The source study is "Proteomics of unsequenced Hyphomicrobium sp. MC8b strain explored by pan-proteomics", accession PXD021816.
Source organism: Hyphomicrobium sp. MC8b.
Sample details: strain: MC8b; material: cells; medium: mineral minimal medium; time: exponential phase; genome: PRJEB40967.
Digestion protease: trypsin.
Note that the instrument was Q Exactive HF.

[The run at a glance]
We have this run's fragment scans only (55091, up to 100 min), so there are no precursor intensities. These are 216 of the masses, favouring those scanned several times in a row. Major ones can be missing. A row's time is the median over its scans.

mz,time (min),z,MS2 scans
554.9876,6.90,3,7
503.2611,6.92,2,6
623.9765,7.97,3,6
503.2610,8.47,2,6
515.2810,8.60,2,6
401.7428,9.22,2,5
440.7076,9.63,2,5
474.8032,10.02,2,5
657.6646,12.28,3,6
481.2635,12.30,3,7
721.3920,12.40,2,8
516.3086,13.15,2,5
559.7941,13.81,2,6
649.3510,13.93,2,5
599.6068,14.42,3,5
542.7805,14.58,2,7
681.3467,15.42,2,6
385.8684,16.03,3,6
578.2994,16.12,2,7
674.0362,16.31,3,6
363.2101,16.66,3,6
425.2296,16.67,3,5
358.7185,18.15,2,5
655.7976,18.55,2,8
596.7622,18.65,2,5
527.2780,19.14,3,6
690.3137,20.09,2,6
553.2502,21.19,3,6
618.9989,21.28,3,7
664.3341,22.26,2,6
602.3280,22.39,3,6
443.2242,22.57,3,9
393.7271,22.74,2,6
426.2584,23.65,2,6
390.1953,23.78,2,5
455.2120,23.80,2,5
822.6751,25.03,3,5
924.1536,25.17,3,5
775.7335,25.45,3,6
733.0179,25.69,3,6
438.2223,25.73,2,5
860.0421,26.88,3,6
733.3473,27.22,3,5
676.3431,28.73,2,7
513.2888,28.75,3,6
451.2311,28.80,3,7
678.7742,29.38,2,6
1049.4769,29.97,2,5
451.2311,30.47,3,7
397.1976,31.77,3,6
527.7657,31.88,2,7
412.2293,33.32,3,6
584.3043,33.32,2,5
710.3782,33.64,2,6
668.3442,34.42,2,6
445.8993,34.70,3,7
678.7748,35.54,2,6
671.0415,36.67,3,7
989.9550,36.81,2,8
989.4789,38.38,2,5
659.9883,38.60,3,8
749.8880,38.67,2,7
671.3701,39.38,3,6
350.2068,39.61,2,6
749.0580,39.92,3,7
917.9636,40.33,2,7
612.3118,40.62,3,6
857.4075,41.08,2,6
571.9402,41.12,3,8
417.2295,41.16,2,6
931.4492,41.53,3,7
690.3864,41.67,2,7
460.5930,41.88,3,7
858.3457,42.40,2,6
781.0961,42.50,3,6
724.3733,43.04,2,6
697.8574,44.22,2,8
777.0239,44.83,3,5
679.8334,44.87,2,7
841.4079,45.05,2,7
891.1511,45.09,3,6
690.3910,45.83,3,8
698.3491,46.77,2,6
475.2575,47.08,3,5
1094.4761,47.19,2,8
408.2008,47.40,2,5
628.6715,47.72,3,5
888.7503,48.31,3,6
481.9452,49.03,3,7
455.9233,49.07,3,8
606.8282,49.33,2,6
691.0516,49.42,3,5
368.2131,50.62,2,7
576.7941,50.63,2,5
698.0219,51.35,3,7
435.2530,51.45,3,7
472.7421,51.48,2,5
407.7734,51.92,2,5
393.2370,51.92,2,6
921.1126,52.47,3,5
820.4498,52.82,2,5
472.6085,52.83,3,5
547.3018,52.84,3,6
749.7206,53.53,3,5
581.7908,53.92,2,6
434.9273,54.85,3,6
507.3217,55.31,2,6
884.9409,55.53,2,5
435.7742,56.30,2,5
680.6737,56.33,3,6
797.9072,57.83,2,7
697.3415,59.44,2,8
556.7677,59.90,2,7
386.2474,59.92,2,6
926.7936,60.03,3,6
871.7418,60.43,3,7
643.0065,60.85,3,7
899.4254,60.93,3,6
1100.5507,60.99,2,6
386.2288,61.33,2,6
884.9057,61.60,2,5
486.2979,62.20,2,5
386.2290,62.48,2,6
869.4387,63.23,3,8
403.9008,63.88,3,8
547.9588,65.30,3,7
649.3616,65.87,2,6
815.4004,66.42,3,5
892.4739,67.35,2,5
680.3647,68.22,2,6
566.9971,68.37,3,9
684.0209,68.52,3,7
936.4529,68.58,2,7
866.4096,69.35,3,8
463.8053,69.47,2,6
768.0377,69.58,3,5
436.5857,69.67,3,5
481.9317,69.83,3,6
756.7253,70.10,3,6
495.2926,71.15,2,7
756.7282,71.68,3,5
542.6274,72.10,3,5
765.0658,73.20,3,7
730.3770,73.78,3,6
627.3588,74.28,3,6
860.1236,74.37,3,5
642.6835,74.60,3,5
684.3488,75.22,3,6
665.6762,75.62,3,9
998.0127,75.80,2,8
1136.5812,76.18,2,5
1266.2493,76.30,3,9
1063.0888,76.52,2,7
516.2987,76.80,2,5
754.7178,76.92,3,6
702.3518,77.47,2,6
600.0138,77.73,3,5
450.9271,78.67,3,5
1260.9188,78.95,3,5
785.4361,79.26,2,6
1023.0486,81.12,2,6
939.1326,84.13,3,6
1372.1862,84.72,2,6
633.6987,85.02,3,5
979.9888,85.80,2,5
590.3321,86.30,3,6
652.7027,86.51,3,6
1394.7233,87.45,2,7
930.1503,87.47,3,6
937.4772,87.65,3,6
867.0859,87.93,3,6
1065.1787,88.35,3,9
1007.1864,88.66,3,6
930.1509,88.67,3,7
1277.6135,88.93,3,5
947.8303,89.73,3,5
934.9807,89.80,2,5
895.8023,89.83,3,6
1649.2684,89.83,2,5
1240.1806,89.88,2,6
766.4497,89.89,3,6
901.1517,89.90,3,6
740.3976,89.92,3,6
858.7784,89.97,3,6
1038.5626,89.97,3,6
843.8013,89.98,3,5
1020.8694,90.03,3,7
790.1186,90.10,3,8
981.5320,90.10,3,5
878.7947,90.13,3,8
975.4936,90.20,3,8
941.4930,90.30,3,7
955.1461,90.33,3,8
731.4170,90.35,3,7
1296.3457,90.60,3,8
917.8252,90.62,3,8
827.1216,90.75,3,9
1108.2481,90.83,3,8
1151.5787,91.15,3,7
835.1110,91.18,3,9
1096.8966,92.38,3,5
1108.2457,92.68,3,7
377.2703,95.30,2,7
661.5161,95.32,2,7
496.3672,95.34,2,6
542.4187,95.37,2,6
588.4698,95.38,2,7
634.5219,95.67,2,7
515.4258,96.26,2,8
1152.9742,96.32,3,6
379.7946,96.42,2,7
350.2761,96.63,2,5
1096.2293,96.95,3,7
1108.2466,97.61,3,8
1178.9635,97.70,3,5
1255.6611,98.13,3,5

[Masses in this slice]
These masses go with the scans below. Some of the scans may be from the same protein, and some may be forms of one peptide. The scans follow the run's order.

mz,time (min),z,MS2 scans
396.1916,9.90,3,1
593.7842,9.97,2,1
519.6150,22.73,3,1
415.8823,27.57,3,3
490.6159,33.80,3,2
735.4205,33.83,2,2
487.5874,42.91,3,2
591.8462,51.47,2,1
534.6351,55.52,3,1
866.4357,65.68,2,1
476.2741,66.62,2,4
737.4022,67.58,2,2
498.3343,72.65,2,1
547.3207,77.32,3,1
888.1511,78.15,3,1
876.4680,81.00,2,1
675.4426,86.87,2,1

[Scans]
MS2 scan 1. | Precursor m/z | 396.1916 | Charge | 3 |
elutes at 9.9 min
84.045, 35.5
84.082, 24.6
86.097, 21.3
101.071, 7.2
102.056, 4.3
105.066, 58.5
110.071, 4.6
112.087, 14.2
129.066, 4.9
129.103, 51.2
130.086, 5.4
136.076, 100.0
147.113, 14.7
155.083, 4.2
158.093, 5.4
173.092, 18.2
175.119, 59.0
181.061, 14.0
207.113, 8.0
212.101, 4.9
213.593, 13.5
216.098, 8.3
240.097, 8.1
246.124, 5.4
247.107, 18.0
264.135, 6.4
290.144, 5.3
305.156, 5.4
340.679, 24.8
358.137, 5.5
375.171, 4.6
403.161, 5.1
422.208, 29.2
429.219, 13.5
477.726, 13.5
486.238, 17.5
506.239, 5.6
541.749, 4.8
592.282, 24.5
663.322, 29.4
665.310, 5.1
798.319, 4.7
Candidate: SQQYAYRDR [0.99]
Source protein: Large ribosomal subunit protein bL20 (rplT, A0A1I7MUA9, Hyphomicrobium facile)
Peak labels:
mz,ion
175.119,y1
290.144,y2
305.156,y4(2+)
340.679,y5(2+)
422.208,y6(2+)
486.238,y7(2+)
216.098,b2
158.093,y1-NH3
429.219,y3-NH3
592.282,y4-NH3
663.322,y5-NH3
477.726,y7-NH3(2+)
541.749,y8-NH3(2+)
506.239,AYRD internal
84.045,Imm-Q-NH3
101.071,Imm-Q
112.087,Imm-R-NH3
136.076,Imm-Y

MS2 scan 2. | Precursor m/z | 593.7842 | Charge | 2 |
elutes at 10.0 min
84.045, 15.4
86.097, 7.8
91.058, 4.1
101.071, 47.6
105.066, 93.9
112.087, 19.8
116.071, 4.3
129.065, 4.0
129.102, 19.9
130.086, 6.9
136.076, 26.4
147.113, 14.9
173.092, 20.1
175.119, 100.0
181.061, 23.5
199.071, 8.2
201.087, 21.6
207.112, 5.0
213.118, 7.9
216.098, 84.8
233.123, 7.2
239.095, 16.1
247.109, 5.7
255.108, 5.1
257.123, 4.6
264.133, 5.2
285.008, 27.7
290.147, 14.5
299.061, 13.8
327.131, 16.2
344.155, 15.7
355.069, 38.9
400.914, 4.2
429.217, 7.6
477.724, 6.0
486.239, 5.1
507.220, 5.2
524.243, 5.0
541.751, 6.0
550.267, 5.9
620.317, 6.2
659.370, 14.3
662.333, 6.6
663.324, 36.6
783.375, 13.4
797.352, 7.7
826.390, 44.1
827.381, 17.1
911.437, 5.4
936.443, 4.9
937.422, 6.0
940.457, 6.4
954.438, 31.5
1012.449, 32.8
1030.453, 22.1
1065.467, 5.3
The same neutral mass as scan 1, at another charge and at about the same time. Recurring here: scan 1's b2, y1, y2 and y7(2+).
Candidate: SQQYAYRDR [0.98]
Source protein: Large ribosomal subunit protein bL20 (rplT, A0A1I7MUA9, Hyphomicrobium facile)
Peak labels:
mz,ion
175.119,y1
290.147,y2
486.239,y7(2+)
550.267,y8(2+)
216.098,b2
344.155,b3
507.220,b4
1012.449,b8
429.217,y3-NH3
662.333,y5-H2O
663.324,y5-NH3
826.390,y6-NH3
954.438,y7-NH3
477.724,y7-NH3(2+)
541.751,y8-NH3(2+)
199.071,b2-NH3
327.131,b3-NH3
257.123,QQ internal
84.045,Imm-Q-NH3
101.071,Imm-Q
112.087,Imm-R-NH3
136.076,Imm-Y

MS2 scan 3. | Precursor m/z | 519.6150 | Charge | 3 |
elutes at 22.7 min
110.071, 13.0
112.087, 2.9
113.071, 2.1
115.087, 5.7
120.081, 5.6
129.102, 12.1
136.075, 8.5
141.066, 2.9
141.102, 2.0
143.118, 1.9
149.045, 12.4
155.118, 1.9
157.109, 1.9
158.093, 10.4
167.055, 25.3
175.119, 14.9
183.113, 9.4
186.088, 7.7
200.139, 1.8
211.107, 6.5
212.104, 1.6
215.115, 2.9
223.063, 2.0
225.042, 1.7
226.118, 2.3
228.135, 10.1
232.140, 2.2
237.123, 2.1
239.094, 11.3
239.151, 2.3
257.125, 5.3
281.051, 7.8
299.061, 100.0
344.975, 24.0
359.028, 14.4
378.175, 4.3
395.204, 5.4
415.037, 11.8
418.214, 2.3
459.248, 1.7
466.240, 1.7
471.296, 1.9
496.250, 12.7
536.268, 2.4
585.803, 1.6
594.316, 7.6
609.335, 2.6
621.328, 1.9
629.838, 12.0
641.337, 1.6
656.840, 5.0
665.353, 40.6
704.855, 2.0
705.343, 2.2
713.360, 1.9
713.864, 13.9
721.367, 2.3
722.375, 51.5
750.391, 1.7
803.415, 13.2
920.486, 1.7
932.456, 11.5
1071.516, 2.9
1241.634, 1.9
Candidate: INAAVREHGLTYGR [0.99]
Source protein: Large ribosomal subunit protein bL20 (rplT, A0A1I7MUA9, Hyphomicrobium facile)
Peak labels:
mz,ion
175.119,y1
232.140,y2
395.204,y3
496.250,y4
609.335,y5
803.415,y7
932.456,y8
594.316,y10(2+)
629.838,y11(2+)
665.353,y12(2+)
722.375,y13(2+)
228.135,b2
157.109,y1-H2O
158.093,y1-NH3
215.115,y2-NH3
378.175,y3-NH3
536.268,y9-NH3(2+)
585.803,y10-NH3(2+)
1241.634,y11-NH3
621.328,y11-NH3(2+)
656.840,y12-NH3(2+)
713.864,y13-NH3(2+)
211.107,b2-NH3
466.240,b9-NH3(2+)
200.139,a2
186.088,NA internal
257.125,NAA internal
110.071,Imm-H
112.087,Imm-R-NH3
136.075,Imm-Y

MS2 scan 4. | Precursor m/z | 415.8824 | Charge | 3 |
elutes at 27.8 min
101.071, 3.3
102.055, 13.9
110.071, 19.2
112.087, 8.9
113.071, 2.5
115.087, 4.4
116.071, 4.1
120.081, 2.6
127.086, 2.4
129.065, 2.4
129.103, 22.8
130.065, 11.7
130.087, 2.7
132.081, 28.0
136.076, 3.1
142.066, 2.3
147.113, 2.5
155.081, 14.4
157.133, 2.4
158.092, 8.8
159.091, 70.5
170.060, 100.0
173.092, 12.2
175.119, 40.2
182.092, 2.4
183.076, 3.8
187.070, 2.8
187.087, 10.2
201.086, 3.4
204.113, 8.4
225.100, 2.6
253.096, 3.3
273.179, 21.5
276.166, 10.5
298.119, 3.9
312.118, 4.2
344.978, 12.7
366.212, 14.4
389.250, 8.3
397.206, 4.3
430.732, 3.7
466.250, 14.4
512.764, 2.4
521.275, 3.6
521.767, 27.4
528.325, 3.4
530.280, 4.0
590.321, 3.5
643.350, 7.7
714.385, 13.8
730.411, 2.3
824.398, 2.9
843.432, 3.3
Candidate: WQAEADRLTR [0.99]
Source protein: Lipopolysaccharide assembly protein A domain-containing protein (HYPDE_34588, N0B504, Hyphomicrobium denitrificans)
Peak labels:
mz,ion
175.119,y1
276.166,y2
389.250,y3
273.179,y4(2+)
366.212,y6(2+)
430.732,y7(2+)
466.250,y8(2+)
530.280,y9(2+)
158.092,y1-NH3
528.325,y4-NH3
643.350,y5-NH3
714.385,y6-NH3
843.432,y7-NH3
521.275,y9-H2O(2+)
521.767,y9-NH3(2+)
298.119,b2-NH3
173.092,AE-CO internal
183.076,AE-H2O internal
187.070,AD internal
201.086,AE internal
101.071,Imm-Q
102.055,Imm-E
112.087,Imm-R-NH3
159.091,Imm-W

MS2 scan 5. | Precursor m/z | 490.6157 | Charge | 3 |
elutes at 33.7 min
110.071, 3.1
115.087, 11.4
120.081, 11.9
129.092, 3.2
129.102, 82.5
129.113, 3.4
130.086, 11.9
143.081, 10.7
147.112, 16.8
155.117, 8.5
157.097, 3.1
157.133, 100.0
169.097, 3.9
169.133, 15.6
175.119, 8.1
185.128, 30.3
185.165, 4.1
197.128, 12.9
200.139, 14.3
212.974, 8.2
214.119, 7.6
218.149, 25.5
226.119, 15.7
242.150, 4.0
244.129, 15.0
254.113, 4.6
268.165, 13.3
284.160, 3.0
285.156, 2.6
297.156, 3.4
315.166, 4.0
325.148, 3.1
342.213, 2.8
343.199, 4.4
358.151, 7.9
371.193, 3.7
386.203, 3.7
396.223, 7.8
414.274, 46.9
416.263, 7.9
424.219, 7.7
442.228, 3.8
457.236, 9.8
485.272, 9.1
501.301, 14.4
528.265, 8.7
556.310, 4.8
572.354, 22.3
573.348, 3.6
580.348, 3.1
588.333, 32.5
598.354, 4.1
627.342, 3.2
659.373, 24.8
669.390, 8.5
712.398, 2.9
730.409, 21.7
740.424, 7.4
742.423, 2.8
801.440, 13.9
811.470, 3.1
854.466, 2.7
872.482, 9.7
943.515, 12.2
Candidate: ALVDKAAAAASSPVAK [0.99]
Source protein: Large ribosomal subunit protein bL20 (rplT, A0A1I7MUA9, Hyphomicrobium facile)
Peak labels:
mz,ion
147.112,y1
218.149,y2
414.274,y4
501.301,y5
588.333,y6
659.373,y7
730.409,y8
801.440,y9
872.482,y10
943.515,y11
185.128,b2
598.354,b6
669.390,b7
740.424,b8
811.470,b9
485.272,b11(2+)
129.102,y1-H2O
130.086,y1-NH3
200.139,y2-H2O
242.150,y5-H2O(2+)
712.398,y8-H2O
854.466,y10-H2O
580.348,b6-H2O
157.133,a2
115.087,AA-CO internal
143.081,AA internal
169.133,PV-CO internal
197.128,PV internal
214.119,AAA internal
244.129,DK internal
268.165,PVA internal
284.160,SPV internal
285.156,AAAA internal
315.166,DKA internal
342.213,KAAA internal
343.199,VDK internal
371.193,SSPV internal
386.203,DKAA internal

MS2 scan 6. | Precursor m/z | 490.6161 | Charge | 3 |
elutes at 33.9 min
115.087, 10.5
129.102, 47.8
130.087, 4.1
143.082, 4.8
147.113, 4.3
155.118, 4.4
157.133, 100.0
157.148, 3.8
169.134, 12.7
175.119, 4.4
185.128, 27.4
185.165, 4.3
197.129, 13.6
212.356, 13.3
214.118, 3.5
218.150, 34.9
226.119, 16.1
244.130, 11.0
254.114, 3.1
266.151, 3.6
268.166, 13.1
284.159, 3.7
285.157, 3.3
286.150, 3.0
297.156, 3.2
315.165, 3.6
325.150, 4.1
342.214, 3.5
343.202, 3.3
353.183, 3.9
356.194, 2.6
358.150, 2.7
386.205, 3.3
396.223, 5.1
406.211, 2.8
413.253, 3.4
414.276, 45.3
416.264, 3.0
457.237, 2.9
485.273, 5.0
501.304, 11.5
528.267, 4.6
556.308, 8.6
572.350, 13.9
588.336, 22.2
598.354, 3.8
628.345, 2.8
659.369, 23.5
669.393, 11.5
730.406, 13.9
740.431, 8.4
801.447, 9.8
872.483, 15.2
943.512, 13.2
Same precursor as scan 5 and at about the same time. The peaks in common include that scan's y2, y5, y6, y7, y8, y9, y10 and y11.
Candidate: ALVDKAAAAASSPVAK [0.99]
Source protein: Large ribosomal subunit protein bL20 (rplT, A0A1I7MUA9, Hyphomicrobium facile)
Peak labels:
mz,ion
147.113,y1
218.150,y2
501.304,y5
588.336,y6
659.369,y7
730.406,y8
801.447,y9
872.483,y10
943.512,y11
185.128,b2
598.354,b6
669.393,b7
740.431,b8
485.273,b11(2+)
129.102,y1-H2O
130.087,y1-NH3
157.133,a2
115.087,AA-CO internal
143.082,AA internal
169.134,PV-CO internal
197.129,PV internal
214.118,AAA internal
244.130,DK internal
266.151,SPV-H2O internal
268.166,PVA internal
284.159,SPV internal
285.157,AAAA internal
315.165,DKA internal
342.214,KAAA internal
386.205,DKAA internal

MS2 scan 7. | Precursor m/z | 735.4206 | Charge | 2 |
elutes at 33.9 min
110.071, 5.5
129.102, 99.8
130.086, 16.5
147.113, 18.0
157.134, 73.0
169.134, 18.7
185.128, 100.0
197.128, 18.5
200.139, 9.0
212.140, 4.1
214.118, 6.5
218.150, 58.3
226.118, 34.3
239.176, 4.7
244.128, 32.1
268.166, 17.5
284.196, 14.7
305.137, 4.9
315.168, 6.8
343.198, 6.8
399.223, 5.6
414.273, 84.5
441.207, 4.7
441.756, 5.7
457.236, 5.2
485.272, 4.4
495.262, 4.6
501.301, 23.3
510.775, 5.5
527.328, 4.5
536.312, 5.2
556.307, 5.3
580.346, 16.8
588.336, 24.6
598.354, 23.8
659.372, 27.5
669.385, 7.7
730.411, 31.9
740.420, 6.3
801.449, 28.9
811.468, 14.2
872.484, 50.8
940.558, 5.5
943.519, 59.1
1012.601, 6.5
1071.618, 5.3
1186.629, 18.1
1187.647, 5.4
The same neutral mass as scan 6, in a different charge state and at about the same time. Recurring here: scan 6's y2, y5, y6, y7, y8, y9, y10 and y11.
Candidate: ALVDKAAAAASSPVAK [0.99]
Source protein: Large ribosomal subunit protein bL20 (rplT, A0A1I7MUA9, Hyphomicrobium facile)
Peak labels:
mz,ion
147.113,y1
218.150,y2
414.273,y4
501.301,y5
588.336,y6
659.372,y7
730.411,y8
801.449,y9
872.484,y10
943.519,y11
1071.618,y12
536.312,y12(2+)
1186.629,y13
185.128,b2
284.196,b3
399.223,b4
598.354,b6
669.385,b7
740.420,b8
811.468,b9
441.756,b10(2+)
485.272,b11(2+)
129.102,y1-H2O
130.086,y1-NH3
200.139,y2-H2O
580.346,b6-H2O
157.134,a2
169.134,PV-CO internal
197.128,PV internal
214.118,AAA internal
244.128,DK internal
268.166,PVA internal
315.168,DKA internal
343.198,VDK internal

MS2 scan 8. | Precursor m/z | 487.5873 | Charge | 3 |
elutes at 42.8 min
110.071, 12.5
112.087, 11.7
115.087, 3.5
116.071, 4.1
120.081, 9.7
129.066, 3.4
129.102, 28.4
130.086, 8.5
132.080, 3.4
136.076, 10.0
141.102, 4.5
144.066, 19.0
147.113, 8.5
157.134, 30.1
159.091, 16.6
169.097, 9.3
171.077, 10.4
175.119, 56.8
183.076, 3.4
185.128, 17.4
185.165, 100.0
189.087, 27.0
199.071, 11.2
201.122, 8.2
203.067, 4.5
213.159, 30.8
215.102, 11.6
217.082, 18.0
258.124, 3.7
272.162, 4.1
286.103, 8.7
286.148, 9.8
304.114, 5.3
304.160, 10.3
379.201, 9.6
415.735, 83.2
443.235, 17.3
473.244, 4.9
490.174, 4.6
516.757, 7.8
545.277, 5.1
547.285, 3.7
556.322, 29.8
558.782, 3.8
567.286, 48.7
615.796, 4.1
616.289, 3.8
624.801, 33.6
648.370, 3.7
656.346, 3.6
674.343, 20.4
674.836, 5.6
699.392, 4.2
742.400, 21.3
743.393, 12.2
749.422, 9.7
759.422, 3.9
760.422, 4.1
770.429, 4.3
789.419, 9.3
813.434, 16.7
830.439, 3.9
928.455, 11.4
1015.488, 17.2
Candidate: IVDTSDAWIRER [0.99]
Source protein: a variant or close relative of Beta-ketoacyl-[acyl-carrier-protein] synthase III (fabH, A0A1I7NE96, Hyphomicrobium facile)
Peak labels:
mz,ion
175.119,y1
304.160,y2
759.422,y5
415.735,y6(2+)
473.244,y7(2+)
516.757,y8(2+)
567.286,y9(2+)
624.801,y10(2+)
674.343,y11(2+)
213.159,b2
286.148,y2-H2O
443.235,y3-NH3
556.322,y4-NH3
742.400,y5-NH3
813.434,y6-NH3
928.455,y7-NH3
1015.488,y8-NH3
615.796,y10-H2O(2+)
616.289,y10-NH3(2+)
185.165,a2
171.077,TS-H2O internal
189.087,TS internal
199.071,DT-H2O internal
203.067,SD internal
215.102,VD internal
217.082,DT internal
258.124,AW internal
286.103,DTS-H2O internal
304.114,DTS internal
112.087,Imm-R-NH3
159.091,Imm-W

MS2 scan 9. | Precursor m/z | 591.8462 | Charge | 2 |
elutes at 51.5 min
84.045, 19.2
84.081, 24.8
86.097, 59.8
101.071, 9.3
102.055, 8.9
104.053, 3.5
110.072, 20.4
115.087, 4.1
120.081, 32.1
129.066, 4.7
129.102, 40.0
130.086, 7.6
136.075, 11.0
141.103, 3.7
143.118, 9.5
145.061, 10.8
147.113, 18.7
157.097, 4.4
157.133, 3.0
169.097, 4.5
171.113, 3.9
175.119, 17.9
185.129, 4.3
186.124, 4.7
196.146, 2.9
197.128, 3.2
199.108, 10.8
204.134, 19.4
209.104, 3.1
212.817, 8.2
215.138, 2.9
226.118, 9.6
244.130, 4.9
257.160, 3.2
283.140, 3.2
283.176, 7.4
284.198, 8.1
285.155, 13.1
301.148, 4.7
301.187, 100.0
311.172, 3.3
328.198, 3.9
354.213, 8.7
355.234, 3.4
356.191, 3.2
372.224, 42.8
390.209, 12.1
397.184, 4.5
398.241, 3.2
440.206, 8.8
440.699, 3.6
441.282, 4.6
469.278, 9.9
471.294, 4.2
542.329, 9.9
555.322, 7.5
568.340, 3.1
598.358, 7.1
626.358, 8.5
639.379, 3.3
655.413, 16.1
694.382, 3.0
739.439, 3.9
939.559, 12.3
Candidate: SGVGGGILAVAPGK [0.99]
Source protein: Glutaminase (glsA, A0A1I7NIR8, Hyphomicrobium facile)
Peak labels:
mz,ion
147.113,y1
204.134,y2
301.187,y3
372.224,y4
471.294,y5
542.329,y6
655.413,y7
939.559,y11
145.061,b2
244.130,b3
301.148,b4
129.102,y1-H2O
130.086,y1-NH3
186.124,y2-H2O
283.176,y3-H2O
354.213,y4-H2O
226.118,b3-H2O
283.140,b4-H2O
397.184,b6-H2O
694.382,b9-H2O
141.103,AP-CO internal
143.118,GI-CO internal
157.097,GV internal
157.133,LA-CO internal
169.097,AP internal
171.113,GI internal
185.129,LA internal
284.198,GIL internal
285.155,GGGI internal
355.234,GILA internal
84.081,Imm-K-NH3
86.097,Imm-L/I

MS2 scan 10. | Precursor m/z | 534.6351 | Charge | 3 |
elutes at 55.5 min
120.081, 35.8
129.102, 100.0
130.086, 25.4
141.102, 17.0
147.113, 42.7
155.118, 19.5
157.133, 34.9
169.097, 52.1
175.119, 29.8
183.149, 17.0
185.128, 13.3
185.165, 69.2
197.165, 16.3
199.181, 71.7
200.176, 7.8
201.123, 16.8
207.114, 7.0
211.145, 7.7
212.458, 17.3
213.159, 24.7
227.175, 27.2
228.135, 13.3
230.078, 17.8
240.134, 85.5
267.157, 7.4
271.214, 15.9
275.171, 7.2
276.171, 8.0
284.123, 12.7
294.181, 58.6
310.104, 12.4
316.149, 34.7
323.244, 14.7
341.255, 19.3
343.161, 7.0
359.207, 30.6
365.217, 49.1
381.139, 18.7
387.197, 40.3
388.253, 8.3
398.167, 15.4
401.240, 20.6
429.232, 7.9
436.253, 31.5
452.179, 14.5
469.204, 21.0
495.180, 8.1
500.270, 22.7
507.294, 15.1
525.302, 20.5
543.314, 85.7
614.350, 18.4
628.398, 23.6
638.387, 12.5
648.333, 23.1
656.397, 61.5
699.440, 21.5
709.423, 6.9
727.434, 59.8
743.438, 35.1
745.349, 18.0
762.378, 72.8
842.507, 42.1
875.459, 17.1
Candidate: none found

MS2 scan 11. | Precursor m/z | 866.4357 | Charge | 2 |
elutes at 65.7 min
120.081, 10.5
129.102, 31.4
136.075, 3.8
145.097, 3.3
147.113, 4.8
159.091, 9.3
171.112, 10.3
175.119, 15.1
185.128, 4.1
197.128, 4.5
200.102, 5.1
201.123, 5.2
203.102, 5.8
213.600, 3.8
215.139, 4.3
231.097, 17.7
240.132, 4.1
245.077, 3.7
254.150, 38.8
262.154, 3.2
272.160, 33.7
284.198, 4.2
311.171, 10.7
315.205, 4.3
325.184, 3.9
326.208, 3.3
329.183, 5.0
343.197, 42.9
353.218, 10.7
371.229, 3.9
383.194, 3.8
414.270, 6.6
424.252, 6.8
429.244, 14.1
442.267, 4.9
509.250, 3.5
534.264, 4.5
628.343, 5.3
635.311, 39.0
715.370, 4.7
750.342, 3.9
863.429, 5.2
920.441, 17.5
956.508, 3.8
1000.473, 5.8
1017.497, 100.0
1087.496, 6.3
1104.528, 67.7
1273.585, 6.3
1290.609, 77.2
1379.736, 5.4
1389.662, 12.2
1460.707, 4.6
Candidate: ASIAVWSPGLDTTGNSR [0.99]
Source protein: Glutaminase (glsA, A0A1I7NIR8, Hyphomicrobium facile)
Peak labels:
mz,ion
175.119,y1
262.154,y2
534.264,y5
635.311,y6
750.342,y7
863.429,y8
920.441,y9
1017.497,y10
509.250,y10(2+)
1104.528,y11
1290.609,y12
1389.662,y13
1460.707,y14
272.160,b3
343.197,b4
442.267,b5
628.343,b6
715.370,b7
1000.473,y10-NH3
1087.496,y11-NH3
1273.585,y12-NH3
254.150,b3-H2O
325.184,b4-H2O
424.252,b5-H2O
315.205,a4
414.270,a5
171.112,AV internal
185.128,IA internal
201.123,SI internal
203.102,TT internal
284.198,IAV internal
371.229,SIAV internal
383.194,PGLD internal
159.091,Imm-W

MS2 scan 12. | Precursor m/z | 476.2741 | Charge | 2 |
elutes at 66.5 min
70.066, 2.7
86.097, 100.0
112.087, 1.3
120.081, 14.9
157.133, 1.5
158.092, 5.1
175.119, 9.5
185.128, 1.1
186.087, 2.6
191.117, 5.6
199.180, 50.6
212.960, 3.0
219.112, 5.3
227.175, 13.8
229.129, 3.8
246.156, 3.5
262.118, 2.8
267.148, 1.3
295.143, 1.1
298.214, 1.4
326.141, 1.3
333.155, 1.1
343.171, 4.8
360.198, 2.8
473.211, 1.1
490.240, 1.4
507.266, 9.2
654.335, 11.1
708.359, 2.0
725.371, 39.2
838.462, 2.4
Candidate: no peptide assigned

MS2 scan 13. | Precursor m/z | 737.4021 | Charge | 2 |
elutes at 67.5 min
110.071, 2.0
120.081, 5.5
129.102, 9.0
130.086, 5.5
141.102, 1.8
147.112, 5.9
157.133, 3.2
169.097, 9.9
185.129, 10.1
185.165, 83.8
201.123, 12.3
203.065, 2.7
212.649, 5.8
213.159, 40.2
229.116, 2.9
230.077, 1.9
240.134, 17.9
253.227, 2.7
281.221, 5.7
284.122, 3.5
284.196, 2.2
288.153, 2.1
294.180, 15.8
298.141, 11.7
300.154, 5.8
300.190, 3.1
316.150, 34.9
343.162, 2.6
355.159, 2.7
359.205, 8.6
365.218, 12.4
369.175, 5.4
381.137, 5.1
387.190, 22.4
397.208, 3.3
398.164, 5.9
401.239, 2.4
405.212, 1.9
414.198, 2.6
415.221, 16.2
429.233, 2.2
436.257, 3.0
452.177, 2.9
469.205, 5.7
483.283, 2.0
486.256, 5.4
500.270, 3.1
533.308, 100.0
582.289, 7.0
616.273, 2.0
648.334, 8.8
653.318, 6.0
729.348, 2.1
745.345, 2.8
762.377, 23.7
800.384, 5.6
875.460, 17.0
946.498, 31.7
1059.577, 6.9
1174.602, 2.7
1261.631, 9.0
Candidate: no confident match

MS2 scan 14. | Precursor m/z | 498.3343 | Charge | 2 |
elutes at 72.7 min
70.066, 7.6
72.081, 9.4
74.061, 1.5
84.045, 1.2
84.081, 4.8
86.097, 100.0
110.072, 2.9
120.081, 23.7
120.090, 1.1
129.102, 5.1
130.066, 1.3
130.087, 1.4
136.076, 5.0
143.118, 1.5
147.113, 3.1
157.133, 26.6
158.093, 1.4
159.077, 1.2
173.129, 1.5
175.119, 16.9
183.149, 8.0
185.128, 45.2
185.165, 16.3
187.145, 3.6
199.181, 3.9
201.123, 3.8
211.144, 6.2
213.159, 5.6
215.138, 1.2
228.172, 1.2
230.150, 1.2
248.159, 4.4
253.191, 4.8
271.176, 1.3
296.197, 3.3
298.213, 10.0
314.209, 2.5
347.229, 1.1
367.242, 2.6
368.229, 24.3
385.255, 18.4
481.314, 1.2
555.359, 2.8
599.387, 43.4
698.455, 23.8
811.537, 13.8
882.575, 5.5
Candidate: LALVTIPIR [0.99]
Source protein: Non-homologous end joining protein Ku (ku, N0BC97, Hyphomicrobium denitrificans)
Peak labels:
mz,ion
175.119,y1
385.255,y3
599.387,y5
698.455,y6
811.537,y7
882.575,y8
185.128,b2
298.213,b3
158.093,y1-NH3
271.176,y2-NH3
368.229,y3-NH3
481.314,y4-NH3
157.133,a2
173.129,VT-CO internal
183.149,IP-CO internal
185.165,LV-CO internal
187.145,TI-CO internal
201.123,VT internal
211.144,IP internal
213.159,LV internal
215.138,TI internal
296.197,LVT-H2O internal
314.209,LVT internal
70.066,Imm-P
72.081,Imm-V
74.061,Imm-T
86.097,Imm-L/I

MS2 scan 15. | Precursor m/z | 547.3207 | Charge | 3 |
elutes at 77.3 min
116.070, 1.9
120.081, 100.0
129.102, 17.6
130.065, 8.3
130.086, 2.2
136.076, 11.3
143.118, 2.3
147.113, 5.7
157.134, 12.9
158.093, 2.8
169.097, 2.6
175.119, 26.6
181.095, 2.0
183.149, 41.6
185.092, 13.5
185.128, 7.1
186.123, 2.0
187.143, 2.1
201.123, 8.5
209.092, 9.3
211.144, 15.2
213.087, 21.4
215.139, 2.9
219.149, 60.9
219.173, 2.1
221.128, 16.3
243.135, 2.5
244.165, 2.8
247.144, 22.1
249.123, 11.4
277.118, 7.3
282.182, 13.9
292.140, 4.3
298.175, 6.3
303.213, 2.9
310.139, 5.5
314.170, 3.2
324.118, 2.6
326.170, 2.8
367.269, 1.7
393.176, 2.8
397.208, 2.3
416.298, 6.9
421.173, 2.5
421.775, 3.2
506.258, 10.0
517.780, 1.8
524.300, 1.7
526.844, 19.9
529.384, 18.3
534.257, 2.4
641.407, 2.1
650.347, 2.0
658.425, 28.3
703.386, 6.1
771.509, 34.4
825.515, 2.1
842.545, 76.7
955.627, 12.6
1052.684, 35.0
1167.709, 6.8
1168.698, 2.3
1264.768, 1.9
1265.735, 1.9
Candidate: VFEPDPIAIEILKR [0.99]
Source protein: Pyrroloquinoline quinone biosynthesis protein D (SAMN04488557_3869, A0A1I7NVX6, Hyphomicrobium facile)
Peak labels:
mz,ion
175.119,y1
303.213,y2
416.298,y3
529.384,y4
658.425,y5
771.509,y6
842.545,y7
421.775,y7(2+)
955.627,y8
1052.684,y9
526.844,y9(2+)
1167.709,y10
1264.768,y11
247.144,b2
158.093,y1-NH3
825.515,y7-NH3
219.149,a2
157.134,IA-CO internal
183.149,PI-CO internal
185.092,PD-CO internal
185.128,IA internal
211.144,PI internal
213.087,PD internal
215.139,IE-CO internal
243.135,IE internal
249.123,FE-CO internal
277.118,FE internal
282.182,PIA internal
310.139,PDP internal
314.170,AIE internal
326.170,DPI internal
397.208,DPIA internal
120.081,Imm-F

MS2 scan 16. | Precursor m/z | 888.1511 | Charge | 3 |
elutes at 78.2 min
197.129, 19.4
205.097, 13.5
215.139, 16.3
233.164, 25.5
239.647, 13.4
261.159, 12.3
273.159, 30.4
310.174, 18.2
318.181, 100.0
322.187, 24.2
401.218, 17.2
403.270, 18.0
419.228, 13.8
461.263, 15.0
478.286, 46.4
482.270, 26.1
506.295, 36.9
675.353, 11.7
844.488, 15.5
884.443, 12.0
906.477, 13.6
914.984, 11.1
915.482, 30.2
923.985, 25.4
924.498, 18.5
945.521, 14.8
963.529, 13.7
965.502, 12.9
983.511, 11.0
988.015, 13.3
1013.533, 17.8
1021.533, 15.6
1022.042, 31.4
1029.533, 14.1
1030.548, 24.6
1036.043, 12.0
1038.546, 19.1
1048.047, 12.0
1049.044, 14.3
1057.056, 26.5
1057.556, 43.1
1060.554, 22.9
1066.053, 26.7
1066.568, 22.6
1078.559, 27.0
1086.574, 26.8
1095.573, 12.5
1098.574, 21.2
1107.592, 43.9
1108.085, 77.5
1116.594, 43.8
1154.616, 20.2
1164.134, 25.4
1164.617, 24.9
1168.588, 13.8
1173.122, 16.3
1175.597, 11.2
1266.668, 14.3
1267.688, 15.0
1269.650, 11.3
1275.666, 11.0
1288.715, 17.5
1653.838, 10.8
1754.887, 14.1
Candidate: none found

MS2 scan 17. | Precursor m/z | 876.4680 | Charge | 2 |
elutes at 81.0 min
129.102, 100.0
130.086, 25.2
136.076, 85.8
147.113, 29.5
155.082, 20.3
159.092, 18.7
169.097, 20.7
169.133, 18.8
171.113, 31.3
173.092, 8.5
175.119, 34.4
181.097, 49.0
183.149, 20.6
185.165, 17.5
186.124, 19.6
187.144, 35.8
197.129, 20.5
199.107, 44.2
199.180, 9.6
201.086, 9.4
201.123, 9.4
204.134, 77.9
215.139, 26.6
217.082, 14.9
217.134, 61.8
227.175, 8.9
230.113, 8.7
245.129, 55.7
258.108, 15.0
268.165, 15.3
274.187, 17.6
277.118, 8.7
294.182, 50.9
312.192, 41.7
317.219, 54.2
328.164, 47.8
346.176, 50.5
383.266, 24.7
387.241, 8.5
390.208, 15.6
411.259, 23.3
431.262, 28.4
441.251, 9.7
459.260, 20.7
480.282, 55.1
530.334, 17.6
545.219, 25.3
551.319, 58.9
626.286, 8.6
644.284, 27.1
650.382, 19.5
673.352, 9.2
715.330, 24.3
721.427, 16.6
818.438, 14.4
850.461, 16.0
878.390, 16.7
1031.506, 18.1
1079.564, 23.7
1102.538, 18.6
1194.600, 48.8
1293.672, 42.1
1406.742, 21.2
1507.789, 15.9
Candidate: FPTLVDTQEAVAYLGK [0.99]
Peak labels:
mz,ion
147.113,y1
204.134,y2
317.219,y3
480.282,y4
551.319,y5
650.382,y6
721.427,y7
850.461,y8
1079.564,y10
1194.600,y11
1293.672,y12
1406.742,y13
1507.789,y14
245.129,b2
346.176,b3
459.260,b4
673.352,b6
1031.506,b9
1102.538,b10
129.102,y1-H2O
130.086,y1-NH3
186.124,y2-H2O
328.164,b3-H2O
441.251,b4-H2O
217.134,a2
431.262,a4
171.113,AV internal
173.092,EA-CO internal
181.097,PT-H2O internal
187.144,TL-CO internal
197.129,TL-H2O internal
199.107,PT internal
201.086,EA internal
215.139,TL internal
217.082,DT internal
230.113,TQ internal
258.108,QE internal
294.182,PTL-H2O internal
312.192,PTL internal
411.259,PTLV internal
136.076,Imm-Y

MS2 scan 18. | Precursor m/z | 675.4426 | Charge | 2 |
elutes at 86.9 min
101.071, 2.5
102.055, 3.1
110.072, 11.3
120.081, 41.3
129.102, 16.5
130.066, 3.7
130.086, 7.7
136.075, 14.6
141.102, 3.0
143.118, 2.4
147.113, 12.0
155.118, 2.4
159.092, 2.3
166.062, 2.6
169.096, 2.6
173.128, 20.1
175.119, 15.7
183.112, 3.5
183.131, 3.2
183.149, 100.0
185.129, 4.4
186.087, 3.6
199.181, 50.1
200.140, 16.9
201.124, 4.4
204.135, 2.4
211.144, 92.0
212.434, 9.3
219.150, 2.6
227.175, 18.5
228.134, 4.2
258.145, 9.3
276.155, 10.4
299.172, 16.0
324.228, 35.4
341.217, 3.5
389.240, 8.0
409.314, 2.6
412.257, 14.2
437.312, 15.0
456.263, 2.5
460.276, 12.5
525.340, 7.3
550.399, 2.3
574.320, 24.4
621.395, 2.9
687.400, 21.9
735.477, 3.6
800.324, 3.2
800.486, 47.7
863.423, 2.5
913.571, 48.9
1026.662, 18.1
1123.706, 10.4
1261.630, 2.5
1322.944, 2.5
Candidate: unidentified

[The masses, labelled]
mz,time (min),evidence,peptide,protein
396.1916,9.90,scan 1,SQQYAYRDR,rplT
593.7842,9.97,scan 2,SQQYAYRDR,rplT
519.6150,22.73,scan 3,INAAVREHGLTYGR,rplT
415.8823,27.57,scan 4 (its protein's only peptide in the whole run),WQAEADRLTR,Lipopolysaccharide assembly protein A domain-containing protein (N0B504) (rests on one peptide)
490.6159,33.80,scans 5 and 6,ALVDKAAAAASSPVAK,rplT
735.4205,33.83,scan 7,ALVDKAAAAASSPVAK,rplT
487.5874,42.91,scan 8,IVDTSDAWIRER,a variant or close relative of fabH
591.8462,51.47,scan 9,SGVGGGILAVAPGK,glsA
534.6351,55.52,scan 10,unassigned,-
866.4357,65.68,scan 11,ASIAVWSPGLDTTGNSR,glsA
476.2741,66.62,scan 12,unassigned,-
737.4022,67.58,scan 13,unassigned,-
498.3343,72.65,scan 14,LALVTIPIR,Non-homologous end joining protein Ku (N0BC97)
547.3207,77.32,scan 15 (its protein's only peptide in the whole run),VFEPDPIAIEILKR,Pyrroloquinoline quinone biosynthesis protein D (A0A1I7NVX6) (rests on one peptide)
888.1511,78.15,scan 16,unassigned,-
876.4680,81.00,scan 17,FPTLVDTQEAVAYLGK,-
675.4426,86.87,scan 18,unassigned,-

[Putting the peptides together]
- Scans 1, 2, 3, 5, 6 and 7: 3 peptides of Large ribosomal subunit protein bL20 (rplT, A0A1I7MUA9, Hyphomicrobium facile). These scans cover residues 42-50, 65-78 and 108-123 of its 133 residues.
- Scans 9 and 11: 2 peptides of Glutaminase (glsA, A0A1I7NIR8, Hyphomicrobium facile). These scans cover residues 259-289 of its 309 residues.